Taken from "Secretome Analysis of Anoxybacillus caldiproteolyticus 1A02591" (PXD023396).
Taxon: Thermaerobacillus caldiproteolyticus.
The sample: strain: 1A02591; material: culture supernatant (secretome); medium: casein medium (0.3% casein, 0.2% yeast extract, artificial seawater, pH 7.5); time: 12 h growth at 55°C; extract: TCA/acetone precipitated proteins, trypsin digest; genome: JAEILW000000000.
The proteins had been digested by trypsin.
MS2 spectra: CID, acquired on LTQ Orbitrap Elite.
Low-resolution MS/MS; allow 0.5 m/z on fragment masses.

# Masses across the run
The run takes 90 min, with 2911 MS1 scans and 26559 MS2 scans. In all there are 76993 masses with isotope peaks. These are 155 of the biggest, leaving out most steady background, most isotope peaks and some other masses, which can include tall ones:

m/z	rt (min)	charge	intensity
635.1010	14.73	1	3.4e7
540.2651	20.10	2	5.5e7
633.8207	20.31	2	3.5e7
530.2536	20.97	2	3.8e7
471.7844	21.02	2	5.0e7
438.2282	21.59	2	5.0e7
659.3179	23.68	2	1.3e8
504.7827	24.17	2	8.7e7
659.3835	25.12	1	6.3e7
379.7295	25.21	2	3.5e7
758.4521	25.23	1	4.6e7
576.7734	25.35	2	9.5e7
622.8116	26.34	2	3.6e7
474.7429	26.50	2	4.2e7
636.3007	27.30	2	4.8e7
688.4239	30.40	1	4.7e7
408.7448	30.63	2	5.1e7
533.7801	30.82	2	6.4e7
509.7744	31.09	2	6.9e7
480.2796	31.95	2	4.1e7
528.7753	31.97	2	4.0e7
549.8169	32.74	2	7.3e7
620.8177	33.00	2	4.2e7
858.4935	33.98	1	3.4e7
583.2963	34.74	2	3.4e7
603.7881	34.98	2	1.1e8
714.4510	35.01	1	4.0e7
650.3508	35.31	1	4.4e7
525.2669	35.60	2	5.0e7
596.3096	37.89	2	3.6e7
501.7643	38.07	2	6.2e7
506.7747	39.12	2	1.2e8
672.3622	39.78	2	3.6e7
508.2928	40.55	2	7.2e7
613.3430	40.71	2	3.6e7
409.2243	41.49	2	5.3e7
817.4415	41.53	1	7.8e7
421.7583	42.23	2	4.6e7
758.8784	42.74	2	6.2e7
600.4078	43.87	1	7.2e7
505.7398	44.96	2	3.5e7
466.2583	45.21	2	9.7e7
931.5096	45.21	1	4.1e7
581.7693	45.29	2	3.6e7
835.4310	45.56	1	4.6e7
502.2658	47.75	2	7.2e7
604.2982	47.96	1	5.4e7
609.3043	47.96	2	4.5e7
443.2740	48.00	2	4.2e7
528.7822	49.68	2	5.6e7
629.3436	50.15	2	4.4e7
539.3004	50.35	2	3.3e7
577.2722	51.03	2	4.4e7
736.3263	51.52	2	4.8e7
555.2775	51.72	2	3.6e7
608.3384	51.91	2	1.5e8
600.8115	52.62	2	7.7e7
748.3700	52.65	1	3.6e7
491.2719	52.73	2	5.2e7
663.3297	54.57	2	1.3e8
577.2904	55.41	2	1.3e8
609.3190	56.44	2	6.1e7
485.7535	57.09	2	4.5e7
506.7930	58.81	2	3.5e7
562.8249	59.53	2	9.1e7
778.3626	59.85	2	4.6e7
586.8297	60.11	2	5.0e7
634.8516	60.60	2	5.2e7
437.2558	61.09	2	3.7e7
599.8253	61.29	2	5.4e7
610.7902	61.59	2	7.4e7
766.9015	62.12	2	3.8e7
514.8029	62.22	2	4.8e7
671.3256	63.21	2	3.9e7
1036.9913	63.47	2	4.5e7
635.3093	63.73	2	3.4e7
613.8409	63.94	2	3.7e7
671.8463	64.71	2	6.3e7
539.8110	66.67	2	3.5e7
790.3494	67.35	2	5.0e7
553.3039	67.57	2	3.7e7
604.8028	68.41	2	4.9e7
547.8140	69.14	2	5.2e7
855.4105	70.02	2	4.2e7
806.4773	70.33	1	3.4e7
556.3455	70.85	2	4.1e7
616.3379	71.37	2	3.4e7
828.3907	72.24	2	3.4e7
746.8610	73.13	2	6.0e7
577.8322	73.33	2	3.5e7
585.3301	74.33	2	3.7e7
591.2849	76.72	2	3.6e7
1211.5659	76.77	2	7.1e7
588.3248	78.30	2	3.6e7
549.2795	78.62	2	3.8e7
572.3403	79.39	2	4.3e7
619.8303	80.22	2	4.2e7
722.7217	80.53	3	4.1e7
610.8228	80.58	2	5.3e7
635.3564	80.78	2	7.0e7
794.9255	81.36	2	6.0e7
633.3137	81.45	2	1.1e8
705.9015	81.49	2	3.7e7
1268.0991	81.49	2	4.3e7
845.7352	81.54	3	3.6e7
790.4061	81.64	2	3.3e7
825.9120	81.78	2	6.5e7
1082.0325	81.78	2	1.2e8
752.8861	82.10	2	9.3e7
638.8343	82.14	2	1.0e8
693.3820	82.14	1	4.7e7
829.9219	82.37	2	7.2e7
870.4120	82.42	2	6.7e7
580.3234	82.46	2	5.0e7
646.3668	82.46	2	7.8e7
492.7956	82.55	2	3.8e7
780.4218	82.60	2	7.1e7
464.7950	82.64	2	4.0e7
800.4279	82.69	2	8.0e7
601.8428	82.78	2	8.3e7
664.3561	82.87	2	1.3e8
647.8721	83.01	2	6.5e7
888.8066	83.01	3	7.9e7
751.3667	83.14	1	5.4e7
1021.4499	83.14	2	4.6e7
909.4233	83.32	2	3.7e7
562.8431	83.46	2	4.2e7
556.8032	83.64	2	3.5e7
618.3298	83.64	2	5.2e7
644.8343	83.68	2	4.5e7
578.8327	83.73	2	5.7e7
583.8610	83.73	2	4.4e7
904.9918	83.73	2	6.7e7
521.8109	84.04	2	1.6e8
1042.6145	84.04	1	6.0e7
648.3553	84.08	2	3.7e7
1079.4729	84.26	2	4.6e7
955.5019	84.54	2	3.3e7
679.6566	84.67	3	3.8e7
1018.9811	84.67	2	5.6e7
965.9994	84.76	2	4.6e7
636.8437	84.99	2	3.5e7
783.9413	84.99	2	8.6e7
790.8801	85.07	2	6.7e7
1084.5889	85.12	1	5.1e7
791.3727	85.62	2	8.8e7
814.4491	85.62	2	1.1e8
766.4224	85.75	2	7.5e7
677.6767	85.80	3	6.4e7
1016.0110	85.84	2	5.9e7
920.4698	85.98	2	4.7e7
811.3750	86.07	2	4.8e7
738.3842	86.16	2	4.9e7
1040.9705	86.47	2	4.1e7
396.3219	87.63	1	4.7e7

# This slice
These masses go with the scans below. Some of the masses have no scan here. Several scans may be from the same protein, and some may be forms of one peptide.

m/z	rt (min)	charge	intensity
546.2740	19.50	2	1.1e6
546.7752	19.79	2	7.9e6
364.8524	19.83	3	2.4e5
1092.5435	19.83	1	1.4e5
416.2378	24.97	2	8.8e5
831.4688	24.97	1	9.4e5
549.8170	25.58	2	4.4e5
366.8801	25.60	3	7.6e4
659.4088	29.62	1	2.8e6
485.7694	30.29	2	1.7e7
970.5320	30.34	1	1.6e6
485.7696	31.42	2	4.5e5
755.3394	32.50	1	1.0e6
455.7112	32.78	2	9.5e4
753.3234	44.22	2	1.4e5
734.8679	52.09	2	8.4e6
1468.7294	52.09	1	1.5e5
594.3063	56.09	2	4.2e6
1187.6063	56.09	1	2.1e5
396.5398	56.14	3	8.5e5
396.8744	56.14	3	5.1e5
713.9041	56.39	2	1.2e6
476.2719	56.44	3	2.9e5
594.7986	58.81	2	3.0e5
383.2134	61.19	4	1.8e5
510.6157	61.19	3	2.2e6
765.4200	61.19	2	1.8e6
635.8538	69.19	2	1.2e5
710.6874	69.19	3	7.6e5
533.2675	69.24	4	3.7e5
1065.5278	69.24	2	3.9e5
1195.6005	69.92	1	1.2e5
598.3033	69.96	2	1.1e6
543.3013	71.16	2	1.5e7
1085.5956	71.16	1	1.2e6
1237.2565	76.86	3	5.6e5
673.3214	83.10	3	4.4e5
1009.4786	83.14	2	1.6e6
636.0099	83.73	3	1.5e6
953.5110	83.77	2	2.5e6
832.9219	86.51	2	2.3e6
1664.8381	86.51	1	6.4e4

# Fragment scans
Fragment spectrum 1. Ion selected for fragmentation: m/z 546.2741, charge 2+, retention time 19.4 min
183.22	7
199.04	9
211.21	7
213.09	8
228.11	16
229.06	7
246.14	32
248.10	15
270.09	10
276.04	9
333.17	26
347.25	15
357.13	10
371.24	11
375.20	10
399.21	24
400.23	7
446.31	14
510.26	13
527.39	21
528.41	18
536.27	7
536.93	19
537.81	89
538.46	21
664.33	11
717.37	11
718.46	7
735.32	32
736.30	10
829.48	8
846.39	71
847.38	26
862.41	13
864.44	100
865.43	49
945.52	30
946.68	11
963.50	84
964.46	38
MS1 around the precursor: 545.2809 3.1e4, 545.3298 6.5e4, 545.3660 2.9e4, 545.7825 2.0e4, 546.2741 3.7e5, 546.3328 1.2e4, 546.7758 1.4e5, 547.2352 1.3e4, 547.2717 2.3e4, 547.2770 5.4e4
Interpreted peaks: 246.14 [y2] | 375.20 [y3] | 664.33 [y5] | 735.32 [y6] | 864.44 [y7] | 963.50 [y8] | 228.11 [b2] | 357.13 [b3] | 717.37 [b6] | 846.39 [b7] | 945.52 [b8] | 211.21 [b2-NH3] | 736.30 [y6 isotope] | 865.43 [y7 isotope] | 946.68 [b8 isotope] | 964.46 [y8 isotope]
Sequences that fit:
  KVEAC(cam)EEVK (prob. 99%)

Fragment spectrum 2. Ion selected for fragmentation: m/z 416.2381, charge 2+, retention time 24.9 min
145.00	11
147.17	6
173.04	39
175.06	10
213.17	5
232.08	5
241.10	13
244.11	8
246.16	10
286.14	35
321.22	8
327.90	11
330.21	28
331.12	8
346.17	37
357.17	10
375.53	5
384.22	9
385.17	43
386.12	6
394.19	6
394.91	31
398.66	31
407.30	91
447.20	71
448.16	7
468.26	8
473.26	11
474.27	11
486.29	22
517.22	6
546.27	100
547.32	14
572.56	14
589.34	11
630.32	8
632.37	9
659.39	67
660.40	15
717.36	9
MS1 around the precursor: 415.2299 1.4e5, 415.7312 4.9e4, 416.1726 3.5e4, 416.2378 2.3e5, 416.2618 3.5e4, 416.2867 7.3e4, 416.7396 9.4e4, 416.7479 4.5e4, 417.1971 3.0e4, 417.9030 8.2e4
Interpreted peaks: 175.06 [y1] | 232.08 [y2] | 346.17 [y4] | 447.20 [y5] | 546.27 [y6] | 659.39 [y7] | 330.21 [y7²⁺] | 173.04 [b2] | 286.14 [b3] | 385.17 [b4] | 486.29 [b5] | 321.22 [y7-H2O²⁺] | 468.26 [b5-H2O] | 145.00 [a2] | 407.30 [precursor-H2O²⁺] | 386.12 [b4 isotope] | 448.16 [y5 isotope] | 547.32 [y6 isotope] | 660.40 [y7 isotope]
Sequences that fit:
  TAIVTGGGR (prob. 99%)

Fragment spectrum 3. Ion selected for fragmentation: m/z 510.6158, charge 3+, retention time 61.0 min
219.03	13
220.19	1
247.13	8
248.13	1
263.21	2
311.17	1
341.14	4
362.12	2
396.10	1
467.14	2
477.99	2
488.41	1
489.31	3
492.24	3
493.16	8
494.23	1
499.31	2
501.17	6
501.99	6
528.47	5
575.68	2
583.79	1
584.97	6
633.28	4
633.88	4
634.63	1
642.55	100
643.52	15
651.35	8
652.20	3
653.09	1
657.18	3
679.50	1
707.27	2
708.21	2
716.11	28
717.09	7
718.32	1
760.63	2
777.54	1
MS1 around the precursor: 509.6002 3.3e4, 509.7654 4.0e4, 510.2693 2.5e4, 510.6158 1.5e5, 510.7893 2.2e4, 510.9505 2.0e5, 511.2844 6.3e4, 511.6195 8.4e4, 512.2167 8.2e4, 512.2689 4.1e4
Interpreted peaks: 489.31 [y4] | 528.47 [y9²⁺] | 584.97 [y10²⁺] | 642.55 [y11²⁺] | 716.11 [y12²⁺] | 247.13 [b2] | 362.12 [b3] | 219.03 [a2]
Sequences that fit:
  VFDLTHVNDKITK (prob. 99%)

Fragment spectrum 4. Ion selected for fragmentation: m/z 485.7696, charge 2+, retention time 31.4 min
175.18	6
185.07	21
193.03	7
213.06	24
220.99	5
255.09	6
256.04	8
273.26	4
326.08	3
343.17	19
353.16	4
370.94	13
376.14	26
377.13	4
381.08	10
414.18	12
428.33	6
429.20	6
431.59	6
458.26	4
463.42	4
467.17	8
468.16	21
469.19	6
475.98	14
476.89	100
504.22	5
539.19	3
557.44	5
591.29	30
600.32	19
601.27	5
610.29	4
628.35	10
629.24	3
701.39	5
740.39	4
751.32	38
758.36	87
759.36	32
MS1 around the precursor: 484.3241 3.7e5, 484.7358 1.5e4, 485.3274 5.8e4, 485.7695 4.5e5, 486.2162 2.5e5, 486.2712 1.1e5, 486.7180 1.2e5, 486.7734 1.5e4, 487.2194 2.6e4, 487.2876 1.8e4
Interpreted peaks: 175.18 [y1] | 343.17 [y3] | 414.18 [y4] | 600.32 [y6] | 701.39 [y7] | 758.36 [y8] | 429.20 [y9²⁺] | 213.06 [b2] | 628.35 [b7] | 326.08 [y3-NH3] | 740.39 [y8-H2O] | 353.16 [b4-H2O] | 539.19 [b6-H2O] | 610.29 [b7-H2O] | 185.07 [a2] | 458.26 [a5] | 468.16 [b5-H2O or y5-NH3] | 476.89 [precursor-H2O²⁺] | 601.27 [y6 isotope] | 629.24 [b7 isotope] | 759.36 [y8 isotope]
Sequences that fit:
  LVGTDAAPAR (prob. 99%)

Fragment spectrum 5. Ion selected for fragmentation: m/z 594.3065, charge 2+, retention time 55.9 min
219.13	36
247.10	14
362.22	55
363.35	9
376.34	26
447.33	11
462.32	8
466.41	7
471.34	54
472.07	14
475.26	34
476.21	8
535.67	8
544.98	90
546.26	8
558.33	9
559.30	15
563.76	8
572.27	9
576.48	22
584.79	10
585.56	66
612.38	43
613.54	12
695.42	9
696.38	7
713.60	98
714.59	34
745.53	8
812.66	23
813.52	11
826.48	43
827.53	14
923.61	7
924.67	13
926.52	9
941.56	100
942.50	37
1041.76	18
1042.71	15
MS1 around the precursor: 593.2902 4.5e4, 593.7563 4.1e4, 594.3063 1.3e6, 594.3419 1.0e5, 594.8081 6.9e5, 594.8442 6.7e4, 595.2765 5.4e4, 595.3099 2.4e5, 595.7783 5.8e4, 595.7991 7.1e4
Compared with scan 3, the neutral mass is about 342.23 Da lighter. Shared peaks include that scan's b2 and b3. Shifted by that mass, divided by the ion's charge: that scan's y11²⁺ to 471.34 (y8²⁺ here), y12²⁺ to 544.98 (y9²⁺ here).
Interpreted peaks: 376.34 [y3] | 612.38 [y5] | 713.60 [y6] | 826.48 [y7] | 941.56 [y8] | 471.34 [y8²⁺] | 544.98 [y9²⁺] | 247.10 [b2] | 362.22 [b3] | 576.48 [b5] | 812.66 [b7] | 926.52 [b8] | 1041.76 [b9] | 923.61 [y8-H2O] | 462.32 [y8-H2O²⁺] | 558.33 [b5-H2O] | 219.13 [a2] | 447.33 [a4] | 475.26 [y4 or b4] | 695.42 [b6-H2O or y6-H2O] | 585.56 [precursor-H2O²⁺] | 363.35 [b3 isotope] | 613.54 [y5 isotope] | 714.59 [y6 isotope] | 813.52 [b7 isotope] | 827.53 [y7 isotope] | 942.50 [y8 isotope]
Sequences that fit:
  VFDLTHVNDK (prob. 99%)

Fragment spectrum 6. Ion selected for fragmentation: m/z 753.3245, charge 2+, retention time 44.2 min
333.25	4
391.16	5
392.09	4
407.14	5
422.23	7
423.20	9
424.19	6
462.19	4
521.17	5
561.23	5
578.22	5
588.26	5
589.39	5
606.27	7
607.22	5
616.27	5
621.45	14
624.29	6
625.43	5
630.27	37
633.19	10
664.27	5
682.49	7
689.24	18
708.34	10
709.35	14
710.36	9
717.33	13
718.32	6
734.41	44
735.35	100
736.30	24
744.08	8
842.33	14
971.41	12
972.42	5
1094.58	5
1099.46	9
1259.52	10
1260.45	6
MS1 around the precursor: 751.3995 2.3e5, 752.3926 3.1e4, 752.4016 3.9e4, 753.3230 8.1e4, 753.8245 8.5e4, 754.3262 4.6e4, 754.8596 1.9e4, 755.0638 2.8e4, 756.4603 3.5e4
Interpreted peaks: 333.25 [y3] | 462.19 [y4] | 842.33 [y7] | 971.41 [y8] | 1099.46 [y9] | 1259.52 [y10] | 630.27 [y10²⁺] | 407.14 [b3] | 1260.45 [b10] | 621.45 [y10-H2O²⁺] | 744.08 [precursor-H2O²⁺] | 972.42 [y8 isotope]
Sequences that fit:
  FVC(cam)QEC(cam)GYESVK (prob. 99%)

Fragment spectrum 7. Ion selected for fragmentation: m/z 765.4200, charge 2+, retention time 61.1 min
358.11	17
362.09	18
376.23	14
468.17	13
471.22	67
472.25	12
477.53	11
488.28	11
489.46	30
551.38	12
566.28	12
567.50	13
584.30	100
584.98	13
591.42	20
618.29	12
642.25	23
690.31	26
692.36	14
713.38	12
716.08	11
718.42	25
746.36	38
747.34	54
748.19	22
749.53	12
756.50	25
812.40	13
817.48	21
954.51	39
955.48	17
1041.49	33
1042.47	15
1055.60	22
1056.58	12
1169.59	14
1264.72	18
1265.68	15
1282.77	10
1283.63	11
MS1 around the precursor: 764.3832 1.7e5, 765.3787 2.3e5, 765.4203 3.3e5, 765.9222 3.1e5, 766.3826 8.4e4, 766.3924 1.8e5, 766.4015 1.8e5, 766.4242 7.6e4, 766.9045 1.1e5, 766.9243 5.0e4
Same neutral mass as scan 3, at another charge and at about the same time. The peaks in common include that scan's b3, y4, y10²⁺ and y12²⁺.
Interpreted peaks: 489.46 [y4] | 718.42 [y6] | 817.48 [y7] | 954.51 [y8] | 1055.60 [y9] | 584.98 [y10²⁺] | 1283.63 [y11] | 716.08 [y12²⁺] | 362.09 [b3] | 713.38 [b6] | 812.40 [b7] | 1041.49 [b9] | 1169.59 [b10] | 1282.77 [b11] | 692.36 [b12²⁺] | 1264.72 [b11-H2O] | 756.50 [precursor-H2O²⁺] | 955.48 [y8 isotope] | 1042.47 [b9 isotope] | 1056.58 [y9 isotope]
Sequences that fit:
  VFDLTHVNDKITK (prob. 99%)

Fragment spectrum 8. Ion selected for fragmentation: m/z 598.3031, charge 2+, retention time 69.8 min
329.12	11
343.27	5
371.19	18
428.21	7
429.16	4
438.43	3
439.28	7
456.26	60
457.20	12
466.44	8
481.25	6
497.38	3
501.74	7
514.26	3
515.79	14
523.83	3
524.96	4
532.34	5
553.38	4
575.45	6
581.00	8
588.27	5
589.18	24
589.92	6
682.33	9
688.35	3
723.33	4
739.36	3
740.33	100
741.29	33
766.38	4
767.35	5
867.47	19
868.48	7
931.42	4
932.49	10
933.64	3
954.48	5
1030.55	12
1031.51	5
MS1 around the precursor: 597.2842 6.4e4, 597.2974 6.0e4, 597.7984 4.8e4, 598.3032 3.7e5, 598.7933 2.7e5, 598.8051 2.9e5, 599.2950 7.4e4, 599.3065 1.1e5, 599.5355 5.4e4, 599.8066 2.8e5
Interpreted peaks: 329.12 [y2] | 457.20 [y3] | 514.26 [y4] | 740.33 [y6] | 954.48 [y8] | 456.26 [b4] | 553.38 [b5] | 682.33 [b6] | 739.36 [b7] | 867.47 [b8] | 1030.55 [b9] | 515.79 [b9²⁺] | 723.33 [y6-NH3] | 428.21 [a4] | 589.18 [precursor-H2O²⁺] | 741.29 [y6 isotope] | 868.48 [b8 isotope] | 1031.51 [b9 isotope]
Sequences that fit:
  LKDVPEGQYF (prob. 99%)

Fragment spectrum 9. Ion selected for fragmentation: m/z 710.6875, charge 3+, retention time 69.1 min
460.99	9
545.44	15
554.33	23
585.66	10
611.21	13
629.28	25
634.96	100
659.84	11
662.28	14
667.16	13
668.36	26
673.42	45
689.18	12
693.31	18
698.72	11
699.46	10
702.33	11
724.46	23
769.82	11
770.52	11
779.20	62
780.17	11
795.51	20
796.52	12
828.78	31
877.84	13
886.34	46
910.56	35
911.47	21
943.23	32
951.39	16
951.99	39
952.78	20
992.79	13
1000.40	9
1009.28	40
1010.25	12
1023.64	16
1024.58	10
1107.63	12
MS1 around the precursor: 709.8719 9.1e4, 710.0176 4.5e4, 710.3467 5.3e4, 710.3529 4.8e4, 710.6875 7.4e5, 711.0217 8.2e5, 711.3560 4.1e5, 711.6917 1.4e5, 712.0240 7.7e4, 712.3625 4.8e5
Interpreted peaks: 724.46 [y6] | 795.51 [y7] | 910.56 [y8] | 1023.64 [y9] | 779.20 [y14²⁺] | 828.78 [y15²⁺] | 886.34 [y16²⁺] | 951.39 [y17²⁺] | 634.96 [y17³⁺] | 1009.28 [y18²⁺] | 673.42 [y18³⁺] | 1107.63 [b10] | 554.33 [b10²⁺] | 611.21 [b11²⁺] | 668.36 [b12²⁺] | 943.23 [b17²⁺] | 992.79 [b18²⁺] | 662.28 [b18³⁺] | 693.31 [b6-H2O] | 545.44 [b10-H2O²⁺] | 796.52 [y7 isotope] | 911.47 [y8 isotope] | 1024.58 [y9 isotope]
Sequences that fit:
  IDMDVHTGTHIDAPLHMVK (prob. 99%)

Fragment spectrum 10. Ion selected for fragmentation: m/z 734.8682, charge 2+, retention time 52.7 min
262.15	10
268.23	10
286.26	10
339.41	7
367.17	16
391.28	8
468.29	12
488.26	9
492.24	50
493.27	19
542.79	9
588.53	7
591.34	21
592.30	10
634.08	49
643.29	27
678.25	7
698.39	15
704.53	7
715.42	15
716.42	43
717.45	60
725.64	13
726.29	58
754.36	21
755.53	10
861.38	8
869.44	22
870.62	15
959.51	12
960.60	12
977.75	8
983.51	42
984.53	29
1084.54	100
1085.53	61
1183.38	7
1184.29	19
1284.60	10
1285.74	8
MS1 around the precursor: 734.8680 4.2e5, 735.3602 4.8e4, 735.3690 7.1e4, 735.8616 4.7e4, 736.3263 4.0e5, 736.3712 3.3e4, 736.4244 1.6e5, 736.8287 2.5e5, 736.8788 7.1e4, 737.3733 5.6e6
Interpreted peaks: 262.15 [y2] | 391.28 [y3] | 492.24 [y4] | 591.34 [y5] | 754.36 [y6] | 869.44 [y7] | 983.51 [y8] | 1084.54 [y9] | 542.79 [y9²⁺] | 1284.60 [y11] | 643.29 [y11²⁺] | 678.25 [y12²⁺] | 286.26 [b3] | 715.42 [b7] | 634.08 [y11-H2O²⁺] | 268.23 [b3-H2O] | 367.17 [b4-H2O] | 468.29 [b5-H2O] | 698.39 [b7-NH3] | 861.38 [b8-NH3] | 959.51 [b9-H2O] | 726.29 [precursor-H2O²⁺] | 493.27 [y4 isotope] | 592.30 [y5 isotope] | 755.53 [y6 isotope] | 870.62 [y7 isotope] | 984.53 [y8 isotope] | 1085.53 [y9 isotope] | 1285.74 [y11 isotope]
Sequences that fit:
  LATVTNDYVTESR (prob. 99%)

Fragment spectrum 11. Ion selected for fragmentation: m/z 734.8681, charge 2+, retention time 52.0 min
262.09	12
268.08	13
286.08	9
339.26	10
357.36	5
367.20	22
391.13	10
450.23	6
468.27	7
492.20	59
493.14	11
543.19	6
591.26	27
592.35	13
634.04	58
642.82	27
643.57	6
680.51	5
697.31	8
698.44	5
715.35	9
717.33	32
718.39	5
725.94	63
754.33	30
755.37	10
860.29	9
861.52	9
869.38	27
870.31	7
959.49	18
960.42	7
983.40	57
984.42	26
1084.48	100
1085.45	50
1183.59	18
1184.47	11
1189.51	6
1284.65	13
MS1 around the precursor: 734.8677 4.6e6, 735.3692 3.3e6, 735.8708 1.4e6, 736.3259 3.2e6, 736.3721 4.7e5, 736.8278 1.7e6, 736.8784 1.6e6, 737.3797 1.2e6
Same precursor as scan 10. Shared peaks include that scan's y5, y6, y7, y8, y9, y9²⁺, y11 and y11²⁺.
Interpreted peaks: 262.09 [y2] | 391.13 [y3] | 492.20 [y4] | 591.26 [y5] | 754.33 [y6] | 869.38 [y7] | 983.40 [y8] | 1084.48 [y9] | 543.19 [y9²⁺] | 1183.59 [y10] | 1284.65 [y11] | 642.82 [y11²⁺] | 286.08 [b3] | 715.35 [b7] | 268.08 [b3-H2O] | 367.20 [b4-H2O] | 468.27 [b5-H2O] | 697.31 [b7-H2O] | 860.29 [b8-H2O] | 959.49 [b9-H2O] | 1189.51 [b11-H2O] | 357.36 [a4] | 725.94 [precursor-H2O²⁺] | 493.14 [y4 isotope] | 755.37 [y6 isotope] | 870.31 [y7 isotope] | 984.42 [y8 isotope] | 1085.45 [y9 isotope] | 1184.47 [y10 isotope]
Sequences that fit:
  LATVTNDYVTESR (prob. 99%)

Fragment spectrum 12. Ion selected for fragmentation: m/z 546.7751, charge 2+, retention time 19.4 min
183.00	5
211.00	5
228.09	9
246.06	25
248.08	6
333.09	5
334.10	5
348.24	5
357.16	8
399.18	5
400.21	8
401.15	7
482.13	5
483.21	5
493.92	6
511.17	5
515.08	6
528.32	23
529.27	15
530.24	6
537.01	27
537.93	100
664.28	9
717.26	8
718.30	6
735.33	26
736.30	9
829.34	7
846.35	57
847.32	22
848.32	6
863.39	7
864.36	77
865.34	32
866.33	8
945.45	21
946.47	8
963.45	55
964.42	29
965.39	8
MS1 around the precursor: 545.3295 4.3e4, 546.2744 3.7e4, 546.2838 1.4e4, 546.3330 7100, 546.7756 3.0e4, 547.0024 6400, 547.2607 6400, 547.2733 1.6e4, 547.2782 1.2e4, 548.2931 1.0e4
Interpreted peaks: 246.06 [y2] | 664.28 [y5] | 735.33 [y6] | 864.36 [y7] | 963.45 [y8] | 482.13 [y8²⁺] | 228.09 [b2] | 357.16 [b3] | 717.26 [b6] | 846.35 [b7] | 945.45 [b8] | 211.00 [b2-NH3] | 829.34 [b7-NH3] | 400.21 [a4] | 537.01 [precursor-H2O²⁺] | 736.30 [y6 isotope] | 865.34 [y7 isotope] | 946.47 [b8 isotope] | 964.42 [y8 isotope]
Sequences that fit:
  KVEAC(cam)EEVK picked at isotope +1 (prob. 99%)

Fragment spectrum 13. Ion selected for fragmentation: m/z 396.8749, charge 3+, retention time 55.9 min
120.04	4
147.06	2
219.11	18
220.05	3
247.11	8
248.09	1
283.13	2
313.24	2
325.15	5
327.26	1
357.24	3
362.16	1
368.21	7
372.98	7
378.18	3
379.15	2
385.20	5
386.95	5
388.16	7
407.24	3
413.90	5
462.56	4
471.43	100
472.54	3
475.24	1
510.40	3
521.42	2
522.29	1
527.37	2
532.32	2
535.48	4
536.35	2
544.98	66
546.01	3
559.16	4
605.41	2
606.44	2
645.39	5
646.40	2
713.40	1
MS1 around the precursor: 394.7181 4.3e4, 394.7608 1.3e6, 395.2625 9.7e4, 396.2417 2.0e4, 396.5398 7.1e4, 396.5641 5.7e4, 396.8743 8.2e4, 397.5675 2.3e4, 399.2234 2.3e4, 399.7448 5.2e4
Interpreted peaks: 413.90 [y7²⁺] | 471.43 [y8²⁺] | 544.98 [y9²⁺] | 247.11 [b2] | 219.11 [a2] | 120.04 [imm F]
Sequences that fit:
  VFDLTHVNDK picked at isotope +1 (prob. 99%)

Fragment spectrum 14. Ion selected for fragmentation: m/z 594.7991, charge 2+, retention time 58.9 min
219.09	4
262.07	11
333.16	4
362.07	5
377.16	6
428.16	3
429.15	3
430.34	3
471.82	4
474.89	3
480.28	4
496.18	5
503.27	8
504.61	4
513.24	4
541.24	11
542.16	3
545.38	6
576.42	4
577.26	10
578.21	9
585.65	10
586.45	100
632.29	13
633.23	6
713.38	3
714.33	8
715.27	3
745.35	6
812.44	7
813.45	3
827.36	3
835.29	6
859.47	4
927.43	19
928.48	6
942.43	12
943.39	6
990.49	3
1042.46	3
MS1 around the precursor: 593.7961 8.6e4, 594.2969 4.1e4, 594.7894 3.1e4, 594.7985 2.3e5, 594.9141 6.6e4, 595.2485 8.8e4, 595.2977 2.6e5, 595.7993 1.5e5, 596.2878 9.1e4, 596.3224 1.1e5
Compared with scan 5, this peptide measures about 0.99 Da heavier. The peaks in common include scan 5's b3, b5, b7, y8²⁺ and y9²⁺.
Interpreted peaks: 262.07 [y2] | 377.16 [y3] | 714.33 [y6] | 827.36 [y7] | 942.43 [y8] | 471.82 [y8²⁺] | 545.38 [y9²⁺] | 362.07 [b3] | 576.42 [b5] | 713.38 [b6] | 812.44 [b7] | 927.43 [b8] | 1042.46 [b9] | 219.09 [a2] | 585.65 [precursor-H2O²⁺] | 715.27 [y6 isotope] | 813.45 [b7 isotope] | 928.48 [b8 isotope] | 943.39 [y8 isotope]
Sequences that fit:
  VFDLTHVN(deam)DK (prob. 99%)

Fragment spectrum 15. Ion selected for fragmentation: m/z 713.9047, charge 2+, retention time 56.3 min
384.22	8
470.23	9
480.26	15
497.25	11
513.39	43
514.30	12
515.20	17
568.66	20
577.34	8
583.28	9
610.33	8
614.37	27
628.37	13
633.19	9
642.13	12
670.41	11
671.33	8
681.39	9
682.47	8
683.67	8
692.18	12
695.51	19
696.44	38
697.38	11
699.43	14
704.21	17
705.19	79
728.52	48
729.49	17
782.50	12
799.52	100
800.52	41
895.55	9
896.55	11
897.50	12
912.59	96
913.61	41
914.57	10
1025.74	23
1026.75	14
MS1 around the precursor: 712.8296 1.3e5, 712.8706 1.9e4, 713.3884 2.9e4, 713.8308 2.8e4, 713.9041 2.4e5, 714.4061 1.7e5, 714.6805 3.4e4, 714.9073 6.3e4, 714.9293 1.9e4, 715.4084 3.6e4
Interpreted peaks: 513.39 [y4] | 614.37 [y5] | 728.52 [y6] | 799.52 [y7] | 912.59 [y8] | 1025.74 [y9] | 577.34 [y10²⁺] | 642.13 [y11²⁺] | 515.20 [b5] | 628.37 [b6] | 699.43 [b7] | 782.50 [y7-NH3] | 895.55 [y8-NH3] | 384.22 [b4-H2O] | 497.25 [b5-H2O] | 610.33 [b6-H2O] | 681.39 [b7-H2O] | 896.55 [b9-H2O] | 897.50 [b9-NH3] | 705.19 [precursor-H2O²⁺] | 514.30 [y4 isotope] | 729.49 [y6 isotope] | 800.52 [y7 isotope] | 913.61 [y8 isotope] | 1026.75 [y9 isotope]
Sequences that fit:
  GSEQILANTPLKR (prob. 99%)

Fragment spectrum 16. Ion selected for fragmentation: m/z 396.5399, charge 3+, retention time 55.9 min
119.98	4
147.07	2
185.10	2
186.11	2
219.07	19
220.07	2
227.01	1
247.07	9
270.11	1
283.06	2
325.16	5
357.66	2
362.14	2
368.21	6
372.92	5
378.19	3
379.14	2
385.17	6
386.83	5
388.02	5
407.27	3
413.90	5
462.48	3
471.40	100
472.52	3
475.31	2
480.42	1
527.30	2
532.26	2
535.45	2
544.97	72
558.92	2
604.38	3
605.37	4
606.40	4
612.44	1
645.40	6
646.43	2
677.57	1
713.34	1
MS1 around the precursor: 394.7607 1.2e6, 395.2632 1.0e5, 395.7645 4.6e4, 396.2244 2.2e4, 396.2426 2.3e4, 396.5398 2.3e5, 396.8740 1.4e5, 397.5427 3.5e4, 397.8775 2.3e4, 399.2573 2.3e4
The same neutral mass as scan 5, in a different charge state and at about the same time. Shared peaks include that scan's b2, y8²⁺ and y9²⁺.
Interpreted peaks: 147.07 [y1] | 413.90 [y7²⁺] | 471.40 [y8²⁺] | 544.97 [y9²⁺] | 247.07 [b2] | 219.07 [a2] | 119.98 [imm F]
Sequences that fit:
  VFDLTHVNDK (prob. 99%)

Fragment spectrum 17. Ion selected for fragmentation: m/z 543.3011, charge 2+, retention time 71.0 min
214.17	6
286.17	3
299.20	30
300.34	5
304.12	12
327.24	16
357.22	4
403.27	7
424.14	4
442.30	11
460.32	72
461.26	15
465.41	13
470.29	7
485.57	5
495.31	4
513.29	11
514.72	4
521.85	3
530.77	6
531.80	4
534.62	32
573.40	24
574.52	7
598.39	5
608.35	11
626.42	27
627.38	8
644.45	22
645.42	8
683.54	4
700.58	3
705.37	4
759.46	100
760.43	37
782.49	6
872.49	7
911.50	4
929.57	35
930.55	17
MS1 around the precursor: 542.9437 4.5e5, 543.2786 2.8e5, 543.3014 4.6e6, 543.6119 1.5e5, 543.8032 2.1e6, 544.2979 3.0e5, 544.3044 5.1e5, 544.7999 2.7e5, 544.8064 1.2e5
Interpreted peaks: 304.12 [y2] | 403.27 [y3] | 460.32 [y4] | 573.40 [y5] | 644.45 [y6] | 759.46 [y7] | 872.49 [y8] | 929.57 [y9] | 465.41 [y9²⁺] | 214.17 [b3] | 327.24 [b4] | 442.30 [b5] | 513.29 [b6] | 626.42 [b7] | 683.54 [b8] | 782.49 [b9] | 911.50 [b10] | 286.17 [y2-H2O] | 495.31 [b6-H2O] | 608.35 [b7-H2O] | 299.20 [a4] | 598.39 [a7] | 534.62 [precursor-H2O²⁺] | 461.26 [y4 isotope] | 574.52 [y5 isotope] | 645.42 [y6 isotope] | 760.43 [y7 isotope] | 930.55 [y9 isotope]
Sequences that fit:
  GVGIDALGVER (prob. 99%)

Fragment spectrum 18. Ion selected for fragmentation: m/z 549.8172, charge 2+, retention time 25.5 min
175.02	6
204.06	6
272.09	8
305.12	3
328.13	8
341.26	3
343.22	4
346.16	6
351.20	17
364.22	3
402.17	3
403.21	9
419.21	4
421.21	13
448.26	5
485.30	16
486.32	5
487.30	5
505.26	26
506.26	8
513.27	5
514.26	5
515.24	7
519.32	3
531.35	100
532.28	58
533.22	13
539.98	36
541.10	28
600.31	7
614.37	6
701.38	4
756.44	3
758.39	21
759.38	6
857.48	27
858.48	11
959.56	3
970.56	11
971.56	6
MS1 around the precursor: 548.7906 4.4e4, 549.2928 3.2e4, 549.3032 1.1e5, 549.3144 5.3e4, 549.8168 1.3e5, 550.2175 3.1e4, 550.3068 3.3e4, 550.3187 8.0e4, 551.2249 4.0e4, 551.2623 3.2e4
Against scan 4, this peptide measures about 128.10 Da heavier. The peaks in common include that scan's y1, y3, y6, y7 and y8. Shifted by that mass: that scan's b2 to 341.26 (b3 here), b7 to 756.44 (b8 here).
Interpreted peaks: 175.02 [y1] | 343.22 [y3] | 485.30 [y5] | 600.31 [y6] | 701.38 [y7] | 351.20 [y7²⁺] | 758.39 [y8] | 857.48 [y9] | 970.56 [y10] | 341.26 [b3] | 614.37 [b6] | 756.44 [b8] | 486.32 [y5 isotope] | 759.38 [y8 isotope] | 858.48 [y9 isotope] | 971.56 [y10 isotope]
Sequences that fit:
  KLVGTDAAPAR (prob. 99%)

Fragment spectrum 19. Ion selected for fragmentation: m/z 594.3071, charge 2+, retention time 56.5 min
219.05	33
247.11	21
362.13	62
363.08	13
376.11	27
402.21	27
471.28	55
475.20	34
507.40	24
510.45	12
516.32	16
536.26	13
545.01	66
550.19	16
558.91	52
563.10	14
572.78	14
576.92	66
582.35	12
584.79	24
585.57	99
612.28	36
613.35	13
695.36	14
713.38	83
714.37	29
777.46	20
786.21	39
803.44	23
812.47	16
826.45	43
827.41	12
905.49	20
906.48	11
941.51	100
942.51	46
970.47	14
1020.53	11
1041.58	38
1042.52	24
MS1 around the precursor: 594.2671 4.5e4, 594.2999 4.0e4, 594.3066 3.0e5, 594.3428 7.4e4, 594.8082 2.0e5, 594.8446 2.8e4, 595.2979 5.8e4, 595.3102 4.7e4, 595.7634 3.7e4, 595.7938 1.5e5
Same precursor as scan 5. Shared peaks include that scan's b7, b9, y3, y5, y7, y8, y8²⁺ and y9²⁺.
Interpreted peaks: 376.11 [y3] | 612.28 [y5] | 826.45 [y7] | 941.51 [y8] | 471.28 [y8²⁺] | 545.01 [y9²⁺] | 247.11 [b2] | 362.13 [b3] | 812.47 [b7] | 1041.58 [b9] | 219.05 [a2] | 475.20 [y4 or b4] | 695.36 [b6-H2O or y6-H2O] | 713.38 [y6 or b6] | 585.57 [precursor-H2O²⁺] | 363.08 [b3 isotope] | 613.35 [y5 isotope] | 827.41 [y7 isotope] | 942.51 [y8 isotope] | 1042.52 [b9 isotope]
Sequences that fit:
  VFDLTHVNDK (prob. 99%)

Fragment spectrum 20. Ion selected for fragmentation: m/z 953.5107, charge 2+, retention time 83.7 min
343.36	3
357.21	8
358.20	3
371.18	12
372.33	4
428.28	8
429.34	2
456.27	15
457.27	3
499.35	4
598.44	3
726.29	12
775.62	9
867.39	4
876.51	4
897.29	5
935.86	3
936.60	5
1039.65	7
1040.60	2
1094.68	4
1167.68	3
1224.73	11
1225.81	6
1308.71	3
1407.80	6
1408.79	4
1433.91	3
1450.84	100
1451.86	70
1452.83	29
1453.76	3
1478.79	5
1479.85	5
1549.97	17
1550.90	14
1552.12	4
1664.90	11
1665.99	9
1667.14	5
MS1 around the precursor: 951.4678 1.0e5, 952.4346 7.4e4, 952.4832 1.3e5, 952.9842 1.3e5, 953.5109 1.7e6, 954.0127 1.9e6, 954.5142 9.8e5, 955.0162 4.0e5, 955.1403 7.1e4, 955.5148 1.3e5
Relative to scan 8, the neutral mass is about 710.42 Da heavier. The peaks in common include that scan's b4 and b8. Moved by the same mass: that scan's y2 to 1039.65 (y9 here), y3 to 1167.68 (y10 here), y4 to 1224.73 (y11 here), y6 to 1450.84 (y13 here), y8 to 1664.90 (y15 here).
Interpreted peaks: 499.35 [y5] | 598.44 [y6] | 876.51 [y8] | 1039.65 [y9] | 1167.68 [y10] | 1224.73 [y11] | 1450.84 [y13] | 726.29 [y13²⁺] | 1549.97 [y14] | 1664.90 [y15] | 897.29 [y16²⁺] | 456.27 [b4] | 867.39 [b8] | 1308.71 [b11] | 1407.80 [b12] | 1478.79 [b13] | 1433.91 [y13-NH3] | 357.21 [b3 or y3] | 775.62 [y14²⁺ or b14²⁺] | 457.27 [b4 isotope] | 1040.60 [y9 isotope] | 1225.81 [y11 isotope] | 1408.79 [b12 isotope] | 1451.86 [y13 isotope] | 1479.85 [b13 isotope] | 1550.90 [y14 isotope] | 1665.99 [y15 isotope]
Sequences that fit:
  LKDVPEGQYFMVAAPLK (prob. 99%)

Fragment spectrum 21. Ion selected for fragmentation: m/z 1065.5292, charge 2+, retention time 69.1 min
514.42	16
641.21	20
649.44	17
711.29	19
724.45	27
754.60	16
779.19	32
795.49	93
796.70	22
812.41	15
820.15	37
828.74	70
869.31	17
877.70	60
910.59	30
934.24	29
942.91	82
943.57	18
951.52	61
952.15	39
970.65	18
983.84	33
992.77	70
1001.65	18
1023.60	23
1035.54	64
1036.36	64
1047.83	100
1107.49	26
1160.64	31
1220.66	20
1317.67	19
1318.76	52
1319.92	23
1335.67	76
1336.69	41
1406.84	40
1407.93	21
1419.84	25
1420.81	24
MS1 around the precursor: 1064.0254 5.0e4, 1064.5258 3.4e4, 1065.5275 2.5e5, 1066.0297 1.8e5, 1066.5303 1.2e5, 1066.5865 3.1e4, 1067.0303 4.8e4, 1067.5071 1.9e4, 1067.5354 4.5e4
The same neutral mass as scan 9, at another charge and at about the same time. Shared peaks include scan 9's b18²⁺, y6, y7, y8, y9, y14²⁺, y15²⁺ and y17²⁺.
Interpreted peaks: 514.42 [y4] | 724.45 [y6] | 795.49 [y7] | 910.59 [y8] | 1023.60 [y9] | 1160.64 [y10] | 1318.76 [y12] | 1419.84 [y13] | 779.19 [y14²⁺] | 828.74 [y15²⁺] | 951.52 [y17²⁺] | 711.29 [b6] | 812.41 [b7] | 869.31 [b8] | 1107.49 [b10] | 1220.66 [b11] | 1335.67 [b12] | 877.70 [b16²⁺] | 992.77 [b18²⁺] | 1317.67 [b12-H2O] | 1319.92 [y12 isotope] | 1336.69 [b12 isotope] | 1420.81 [y13 isotope]
Sequences that fit:
  IDMDVHTGTHIDAPLHMVK (prob. 99%)

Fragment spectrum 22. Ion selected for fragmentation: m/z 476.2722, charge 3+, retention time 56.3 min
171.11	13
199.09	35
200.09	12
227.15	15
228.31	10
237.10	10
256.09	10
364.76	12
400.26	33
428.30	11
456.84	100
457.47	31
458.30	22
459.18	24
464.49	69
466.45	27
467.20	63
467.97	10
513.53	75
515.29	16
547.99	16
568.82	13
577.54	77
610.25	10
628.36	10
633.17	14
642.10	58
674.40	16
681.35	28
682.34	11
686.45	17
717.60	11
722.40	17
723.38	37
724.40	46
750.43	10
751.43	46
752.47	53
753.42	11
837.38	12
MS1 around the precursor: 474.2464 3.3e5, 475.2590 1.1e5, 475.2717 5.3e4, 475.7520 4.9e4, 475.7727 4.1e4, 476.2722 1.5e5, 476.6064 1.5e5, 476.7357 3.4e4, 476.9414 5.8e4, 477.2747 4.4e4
Same neutral mass as scan 15, at another charge and at about the same time. Recurring here: scan 15's b5, b6, y10²⁺ and y11²⁺.
Interpreted peaks: 364.76 [y6²⁺] | 400.26 [y7²⁺] | 456.84 [y8²⁺] | 577.54 [y10²⁺] | 642.10 [y11²⁺] | 515.29 [b5] | 628.36 [b6] | 256.09 [b3-H2O] | 681.35 [b7-H2O] | 513.53 [y9²⁺ or y4] | 682.34 [b7-H2O isotope]
Sequences that fit:
  GSEQILANTPLKR (prob. 99%)

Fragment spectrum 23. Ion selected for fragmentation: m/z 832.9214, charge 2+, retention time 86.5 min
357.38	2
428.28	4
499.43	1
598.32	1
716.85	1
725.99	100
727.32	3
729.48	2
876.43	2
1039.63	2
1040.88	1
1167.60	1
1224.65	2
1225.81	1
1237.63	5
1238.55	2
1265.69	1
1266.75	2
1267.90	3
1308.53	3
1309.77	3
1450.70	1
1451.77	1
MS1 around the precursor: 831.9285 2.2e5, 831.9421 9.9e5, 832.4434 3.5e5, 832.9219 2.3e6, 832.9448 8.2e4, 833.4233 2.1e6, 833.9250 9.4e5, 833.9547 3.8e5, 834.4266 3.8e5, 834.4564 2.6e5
Against scan 20, this peptide measures about 241.18 Da lighter. Shared peaks include that scan's y8, y9 and y13²⁺. Moved by the same mass: scan 20's b13 to 1237.63 (b11 here).
Interpreted peaks: 428.28 [y4] | 876.43 [y8] | 1039.63 [y9] | 725.99 [y13²⁺] | 1237.63 [b11] | 1308.53 [b12] | 1238.55 [b11 isotope]
Sequences that fit:
  DVPEGQYFMVAAPLK (prob. 99%)

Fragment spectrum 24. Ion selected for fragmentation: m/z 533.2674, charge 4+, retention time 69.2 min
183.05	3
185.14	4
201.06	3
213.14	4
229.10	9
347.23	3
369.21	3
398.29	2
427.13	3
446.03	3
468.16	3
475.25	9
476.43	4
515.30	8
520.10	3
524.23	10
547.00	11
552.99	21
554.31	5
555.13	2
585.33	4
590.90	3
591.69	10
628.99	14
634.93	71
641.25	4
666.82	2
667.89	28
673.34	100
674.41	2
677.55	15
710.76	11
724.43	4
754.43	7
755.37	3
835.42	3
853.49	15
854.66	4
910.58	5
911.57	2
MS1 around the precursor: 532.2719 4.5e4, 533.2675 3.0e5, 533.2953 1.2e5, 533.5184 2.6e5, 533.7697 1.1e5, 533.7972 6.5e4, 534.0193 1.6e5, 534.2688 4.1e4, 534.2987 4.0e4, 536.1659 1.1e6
Same neutral mass as scan 9, at another charge and at about the same time. Shared peaks include scan 9's b10²⁺, y6, y8, y17³⁺ and y18³⁺.
Interpreted peaks: 724.43 [y6] | 910.58 [y8] | 710.76 [y13²⁺] | 552.99 [y15³⁺] | 634.93 [y17³⁺] | 673.34 [y18³⁺] | 229.10 [b2] | 475.25 [b4] | 554.31 [b10²⁺] | 201.06 [a2] | 547.00 [y15-H2O³⁺ or y15-NH3³⁺] | 628.99 [b17³⁺ or y17-H2O³⁺] | 476.43 [b4 isotope] | 911.57 [y8 isotope]
Sequences that fit:
  IDMDVHTGTHIDAPLHMVK (prob. 99%)

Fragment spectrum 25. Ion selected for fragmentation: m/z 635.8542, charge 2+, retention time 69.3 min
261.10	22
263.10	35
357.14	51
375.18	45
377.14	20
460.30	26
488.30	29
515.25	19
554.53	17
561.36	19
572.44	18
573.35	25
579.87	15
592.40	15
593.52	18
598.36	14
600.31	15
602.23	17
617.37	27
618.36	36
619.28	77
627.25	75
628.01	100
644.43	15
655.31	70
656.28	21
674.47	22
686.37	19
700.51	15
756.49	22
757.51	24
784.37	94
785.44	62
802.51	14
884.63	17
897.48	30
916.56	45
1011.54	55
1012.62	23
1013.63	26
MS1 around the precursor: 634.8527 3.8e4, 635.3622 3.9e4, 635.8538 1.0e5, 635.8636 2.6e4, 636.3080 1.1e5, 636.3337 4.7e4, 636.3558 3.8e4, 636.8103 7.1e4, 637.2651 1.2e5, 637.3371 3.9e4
Interpreted peaks: 357.14 [y3] | 572.44 [y5] | 756.49 [y7] | 515.25 [b5] | 1011.54 [b10] | 897.48 [b9-NH3] | 600.31 [a6] | 627.25 [precursor-H2O²⁺] | 1012.62 [b10 isotope]
Sequences that fit:
  GSEQILANTPLK (prob. 25%)

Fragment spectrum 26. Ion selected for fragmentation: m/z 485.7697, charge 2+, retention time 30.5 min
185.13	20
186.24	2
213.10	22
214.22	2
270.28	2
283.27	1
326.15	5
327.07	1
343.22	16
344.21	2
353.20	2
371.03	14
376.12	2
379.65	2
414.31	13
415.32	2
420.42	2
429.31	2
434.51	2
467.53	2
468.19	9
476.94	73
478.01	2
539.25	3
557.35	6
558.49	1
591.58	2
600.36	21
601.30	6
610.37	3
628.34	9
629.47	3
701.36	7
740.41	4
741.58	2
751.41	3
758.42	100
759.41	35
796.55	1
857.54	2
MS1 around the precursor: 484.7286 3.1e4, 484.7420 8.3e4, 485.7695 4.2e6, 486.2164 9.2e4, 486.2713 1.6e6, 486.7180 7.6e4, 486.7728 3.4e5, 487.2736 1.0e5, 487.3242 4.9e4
The same precursor as scan 4. Shared peaks include that scan's b2, b7, y3, y4, y6, y7 and y8.
Interpreted peaks: 343.22 [y3] | 414.31 [y4] | 600.36 [y6] | 701.36 [y7] | 758.42 [y8] | 213.10 [b2] | 557.35 [b6] | 628.34 [b7] | 326.15 [y3-NH3] | 740.41 [y8-H2O] | 353.20 [b4-H2O] | 539.25 [b6-H2O] | 610.37 [b7-H2O] | 185.13 [a2] | 468.19 [b5-H2O or y5-NH3] | 476.94 [precursor-H2O²⁺] | 415.32 [y4 isotope] | 558.49 [b6 isotope] | 601.30 [y6 isotope] | 629.47 [b7 isotope] | 741.58 [y8-H2O isotope] | 759.41 [y8 isotope]
Sequences that fit:
  LVGTDAAPAR (prob. 99%)

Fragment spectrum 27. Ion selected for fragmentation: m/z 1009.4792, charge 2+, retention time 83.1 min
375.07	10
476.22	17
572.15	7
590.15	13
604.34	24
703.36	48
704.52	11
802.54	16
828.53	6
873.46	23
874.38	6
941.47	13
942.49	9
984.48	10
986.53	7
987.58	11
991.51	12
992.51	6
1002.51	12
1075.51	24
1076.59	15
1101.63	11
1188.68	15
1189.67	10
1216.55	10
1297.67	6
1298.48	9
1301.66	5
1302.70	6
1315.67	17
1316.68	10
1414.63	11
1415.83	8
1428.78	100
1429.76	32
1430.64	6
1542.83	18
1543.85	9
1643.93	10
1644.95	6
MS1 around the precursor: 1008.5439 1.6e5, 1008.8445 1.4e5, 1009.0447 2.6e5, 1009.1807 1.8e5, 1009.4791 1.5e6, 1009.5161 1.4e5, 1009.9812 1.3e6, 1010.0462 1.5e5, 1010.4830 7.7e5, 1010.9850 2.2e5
Interpreted peaks: 604.34 [y5] | 703.36 [y6] | 802.54 [y7] | 873.46 [y8] | 1002.51 [y9] | 1101.63 [y10] | 1428.78 [y13] | 1542.83 [y14] | 1643.93 [y15] | 375.07 [b3] | 590.15 [b5] | 1315.67 [b12] | 1414.63 [b13] | 984.48 [y9-H2O] | 572.15 [b5-H2O] | 1297.67 [b12-H2O] | 1298.48 [b12-NH3] | 476.22 [b4 or y4] | 1216.55 [b11 or y11] | 704.52 [y6 isotope] | 874.38 [y8 isotope] | 1316.68 [b12 isotope] | 1415.83 [b13 isotope] | 1429.76 [y13 isotope] | 1543.85 [y14 isotope] | 1644.95 [y15 isotope]
Sequences that fit:
  C(cam)DVTNPDDVEAVVQTTVR (prob. 99%)

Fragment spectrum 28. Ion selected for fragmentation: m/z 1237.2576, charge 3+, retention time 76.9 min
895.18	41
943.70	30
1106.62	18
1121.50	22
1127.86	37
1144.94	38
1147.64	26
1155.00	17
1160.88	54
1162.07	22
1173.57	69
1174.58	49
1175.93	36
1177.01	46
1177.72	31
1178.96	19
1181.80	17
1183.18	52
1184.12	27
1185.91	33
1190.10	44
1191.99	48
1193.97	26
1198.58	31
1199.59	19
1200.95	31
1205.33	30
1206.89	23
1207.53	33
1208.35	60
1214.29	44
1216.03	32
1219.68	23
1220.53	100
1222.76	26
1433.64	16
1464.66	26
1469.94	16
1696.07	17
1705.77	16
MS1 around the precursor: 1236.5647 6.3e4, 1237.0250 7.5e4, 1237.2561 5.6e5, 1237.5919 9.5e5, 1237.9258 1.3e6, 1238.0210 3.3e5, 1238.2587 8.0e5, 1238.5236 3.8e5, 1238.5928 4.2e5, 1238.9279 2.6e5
Interpreted peaks: nothing assigned
Sequences that fit: unknown

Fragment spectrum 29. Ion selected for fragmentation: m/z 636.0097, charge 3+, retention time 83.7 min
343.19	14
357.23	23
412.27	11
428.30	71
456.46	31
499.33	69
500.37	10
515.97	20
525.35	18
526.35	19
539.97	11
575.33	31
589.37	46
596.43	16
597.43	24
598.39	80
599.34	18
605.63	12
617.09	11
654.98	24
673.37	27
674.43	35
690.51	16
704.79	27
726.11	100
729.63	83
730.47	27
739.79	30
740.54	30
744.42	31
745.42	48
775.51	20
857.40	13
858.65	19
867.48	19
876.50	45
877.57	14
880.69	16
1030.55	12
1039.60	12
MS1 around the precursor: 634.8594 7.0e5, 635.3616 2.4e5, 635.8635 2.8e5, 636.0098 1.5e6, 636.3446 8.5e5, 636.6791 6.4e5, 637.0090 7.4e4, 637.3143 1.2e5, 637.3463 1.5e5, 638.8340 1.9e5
The same neutral mass as scan 20, at another charge and at about the same time. Recurring here: that scan's b8, y5, y6, y8, y9 and y13²⁺.
Interpreted peaks: 428.30 [y4] | 499.33 [y5] | 598.39 [y6] | 729.63 [y7] | 876.50 [y8] | 1039.60 [y9] | 726.11 [y13²⁺] | 867.48 [b8] | 1030.55 [b9] | 515.97 [b9²⁺] | 589.37 [b10²⁺] | 654.98 [b11²⁺] | 704.79 [b12²⁺] | 739.79 [b13²⁺] | 880.69 [b16²⁺] | 525.35 [a5] | 357.23 [y3 or b3] | 775.51 [b14²⁺ or y14²⁺] | 500.37 [y5 isotope] | 599.34 [y6 isotope] | 730.47 [y7 isotope] | 877.57 [y8 isotope]
Sequences that fit:
  LKDVPEGQYFMVAAPLK (prob. 99%)

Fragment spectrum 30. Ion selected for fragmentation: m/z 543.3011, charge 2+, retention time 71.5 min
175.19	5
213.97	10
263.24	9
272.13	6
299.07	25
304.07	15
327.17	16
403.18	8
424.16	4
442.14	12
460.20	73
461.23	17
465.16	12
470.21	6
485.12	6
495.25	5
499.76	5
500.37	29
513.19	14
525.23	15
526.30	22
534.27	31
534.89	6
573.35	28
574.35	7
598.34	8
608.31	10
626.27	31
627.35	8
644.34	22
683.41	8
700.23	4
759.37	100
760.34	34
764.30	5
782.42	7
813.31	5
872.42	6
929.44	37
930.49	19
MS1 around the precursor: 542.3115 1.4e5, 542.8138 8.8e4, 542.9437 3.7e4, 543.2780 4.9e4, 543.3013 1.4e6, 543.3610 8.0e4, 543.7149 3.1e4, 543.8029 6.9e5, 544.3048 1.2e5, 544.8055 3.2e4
The same precursor as scan 17. Recurring here: that scan's y3, y4, y5, y6, y7, y8, y9 and y9²⁺.
Interpreted peaks: 175.19 [y1] | 304.07 [y2] | 403.18 [y3] | 460.20 [y4] | 573.35 [y5] | 644.34 [y6] | 759.37 [y7] | 872.42 [y8] | 929.44 [y9] | 465.16 [y9²⁺] | 213.97 [b3] | 327.17 [b4] | 442.14 [b5] | 513.19 [b6] | 626.27 [b7] | 683.41 [b8] | 782.42 [b9] | 424.16 [b5-H2O] | 495.25 [b6-H2O] | 608.31 [b7-H2O] | 764.30 [b9-H2O] | 299.07 [a4] | 598.34 [a7] | 534.27 [precursor-H2O²⁺] | 461.23 [y4 isotope] | 574.35 [y5 isotope] | 760.34 [y7 isotope] | 930.49 [y9 isotope]
Sequences that fit:
  GVGIDALGVER (prob. 99%)

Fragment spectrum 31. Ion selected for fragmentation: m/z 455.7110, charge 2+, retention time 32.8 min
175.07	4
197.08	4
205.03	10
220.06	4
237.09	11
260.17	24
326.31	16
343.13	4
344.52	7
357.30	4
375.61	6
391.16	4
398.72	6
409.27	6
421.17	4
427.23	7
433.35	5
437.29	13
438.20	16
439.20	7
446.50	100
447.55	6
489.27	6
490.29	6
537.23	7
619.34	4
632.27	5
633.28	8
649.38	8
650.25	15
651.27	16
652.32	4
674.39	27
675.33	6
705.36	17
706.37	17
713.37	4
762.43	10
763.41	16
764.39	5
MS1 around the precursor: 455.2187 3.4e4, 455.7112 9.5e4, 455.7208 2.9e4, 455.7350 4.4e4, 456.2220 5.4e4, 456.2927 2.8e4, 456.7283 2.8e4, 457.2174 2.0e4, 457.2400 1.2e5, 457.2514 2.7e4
Interpreted peaks: 260.17 [y2] | 490.29 [y4] | 619.34 [y5] | 706.37 [y6] | 763.41 [y7] | 205.03 [b2] | 421.17 [b4] | 651.27 [b6] | 764.39 [b7] | 357.30 [y3-H2O] | 633.28 [b6-H2O] | 446.50 [precursor-H2O²⁺] | 652.32 [b6 isotope]
Sequences that fit:
  FGSEN(deam)DLK (prob. 98%)

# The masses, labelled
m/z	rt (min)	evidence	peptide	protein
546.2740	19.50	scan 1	KVEAC(cam)EEVK	Gluconate 5-dehydrogenase (A0A7V9Z5B8)
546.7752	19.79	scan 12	KVEAC(cam)EEVK picked at isotope +1	Gluconate 5-dehydrogenase (A0A7V9Z5B8)
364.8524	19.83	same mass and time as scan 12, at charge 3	KVEAC(cam)EEVK picked at isotope +1	Gluconate 5-dehydrogenase (A0A7V9Z5B8)
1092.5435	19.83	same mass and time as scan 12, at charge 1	KVEAC(cam)EEVK picked at isotope +1	Gluconate 5-dehydrogenase (A0A7V9Z5B8)
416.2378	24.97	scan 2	TAIVTGGGR	Gluconate 5-dehydrogenase (A0A7V9Z5B8)
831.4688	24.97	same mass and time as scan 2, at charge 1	TAIVTGGGR	Gluconate 5-dehydrogenase (A0A7V9Z5B8)
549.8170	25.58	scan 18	KLVGTDAAPAR	Kynurenine formamidase (A0A7W0BWW4)
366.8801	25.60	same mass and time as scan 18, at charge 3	KLVGTDAAPAR	Kynurenine formamidase (A0A7W0BWW4)
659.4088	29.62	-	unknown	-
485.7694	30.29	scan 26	LVGTDAAPAR	Kynurenine formamidase (A0A7W0BWW4)
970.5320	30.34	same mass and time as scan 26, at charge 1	LVGTDAAPAR	Kynurenine formamidase (A0A7W0BWW4)
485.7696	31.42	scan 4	LVGTDAAPAR	Kynurenine formamidase (A0A7W0BWW4)
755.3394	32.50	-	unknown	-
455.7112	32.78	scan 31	FGSEN(deam)DLK	Gluconate 5-dehydrogenase (A0A7V9Z5B8)
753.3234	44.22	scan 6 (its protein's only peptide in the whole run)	FVC(cam)QEC(cam)GYESVK	radA (rests on one peptide)
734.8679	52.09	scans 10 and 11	LATVTNDYVTESR	Kynurenine formamidase (A0A7W0BWW4)
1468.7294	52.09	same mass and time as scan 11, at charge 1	LATVTNDYVTESR	Kynurenine formamidase (A0A7W0BWW4)
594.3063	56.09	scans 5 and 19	VFDLTHVNDK	Kynurenine formamidase (A0A7W0BWW4)
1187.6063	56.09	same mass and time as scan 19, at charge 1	VFDLTHVNDK	Kynurenine formamidase (A0A7W0BWW4)
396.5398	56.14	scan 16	VFDLTHVNDK	Kynurenine formamidase (A0A7W0BWW4)
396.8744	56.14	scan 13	VFDLTHVNDK picked at isotope +1	Kynurenine formamidase (A0A7W0BWW4)
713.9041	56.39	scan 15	GSEQILANTPLKR	Gluconate 5-dehydrogenase (A0A7V9Z5B8)
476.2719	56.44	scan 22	GSEQILANTPLKR	Gluconate 5-dehydrogenase (A0A7V9Z5B8)
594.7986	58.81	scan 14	VFDLTHVN(deam)DK	Kynurenine formamidase (A0A7W0BWW4)
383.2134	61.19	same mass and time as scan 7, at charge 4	VFDLTHVNDKITK	Kynurenine formamidase (A0A7W0BWW4)
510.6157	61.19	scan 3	VFDLTHVNDKITK	Kynurenine formamidase (A0A7W0BWW4)
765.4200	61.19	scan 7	VFDLTHVNDKITK	Kynurenine formamidase (A0A7W0BWW4)
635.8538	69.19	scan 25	GSEQILANTPLK (only a guess)	Gluconate 5-dehydrogenase (A0A7V9Z5B8), if the peptide is right
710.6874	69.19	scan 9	IDMDVHTGTHIDAPLHMVK	Kynurenine formamidase (A0A7W0BWW4)
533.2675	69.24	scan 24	IDMDVHTGTHIDAPLHMVK	Kynurenine formamidase (A0A7W0BWW4)
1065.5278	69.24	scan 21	IDMDVHTGTHIDAPLHMVK	Kynurenine formamidase (A0A7W0BWW4)
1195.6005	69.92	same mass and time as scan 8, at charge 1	LKDVPEGQYF	Kynurenine formamidase (A0A7W0BWW4)
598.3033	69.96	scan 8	LKDVPEGQYF	Kynurenine formamidase (A0A7W0BWW4)
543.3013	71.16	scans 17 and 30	GVGIDALGVER	Kynurenine formamidase (A0A7W0BWW4)
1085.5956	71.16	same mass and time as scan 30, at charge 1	GVGIDALGVER	Kynurenine formamidase (A0A7W0BWW4)
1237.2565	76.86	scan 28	unknown	-
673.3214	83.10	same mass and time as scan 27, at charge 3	C(cam)DVTNPDDVEAVVQTTVR	Gluconate 5-dehydrogenase (A0A7V9Z5B8)
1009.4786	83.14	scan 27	C(cam)DVTNPDDVEAVVQTTVR	Gluconate 5-dehydrogenase (A0A7V9Z5B8)
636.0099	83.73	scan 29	LKDVPEGQYFMVAAPLK	Kynurenine formamidase (A0A7W0BWW4)
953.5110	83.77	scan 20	LKDVPEGQYFMVAAPLK	Kynurenine formamidase (A0A7W0BWW4)
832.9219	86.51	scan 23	DVPEGQYFMVAAPLK	Kynurenine formamidase (A0A7W0BWW4)
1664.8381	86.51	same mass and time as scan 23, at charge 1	DVPEGQYFMVAAPLK	Kynurenine formamidase (A0A7W0BWW4)

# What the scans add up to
- Scans 1, 2, 12, 15, 22, 27 and 31: 5 peptides of Gluconate 5-dehydrogenase (HNR31_000970, A0A7V9Z5B8, Thermaerobacillus caldiproteolyticus). These scans cover residues 14-22, 45-53, 68-85 and 210-230 of its 259 residues. Scan 25 may belong here too.
- Scans 3, 4, 5, 7, 8, 9, 10, 11, 13, 14, 16, 17, 18, 19, 20, 21, 23, 24, 26, 29 and 30: 10 peptides of Kynurenine formamidase (HNR31_000105, A0A7W0BWW4, Thermaerobacillus caldiproteolyticus). These scans cover residues 27-58, 77-89, 137-147 and 171-197 of its 205 residues.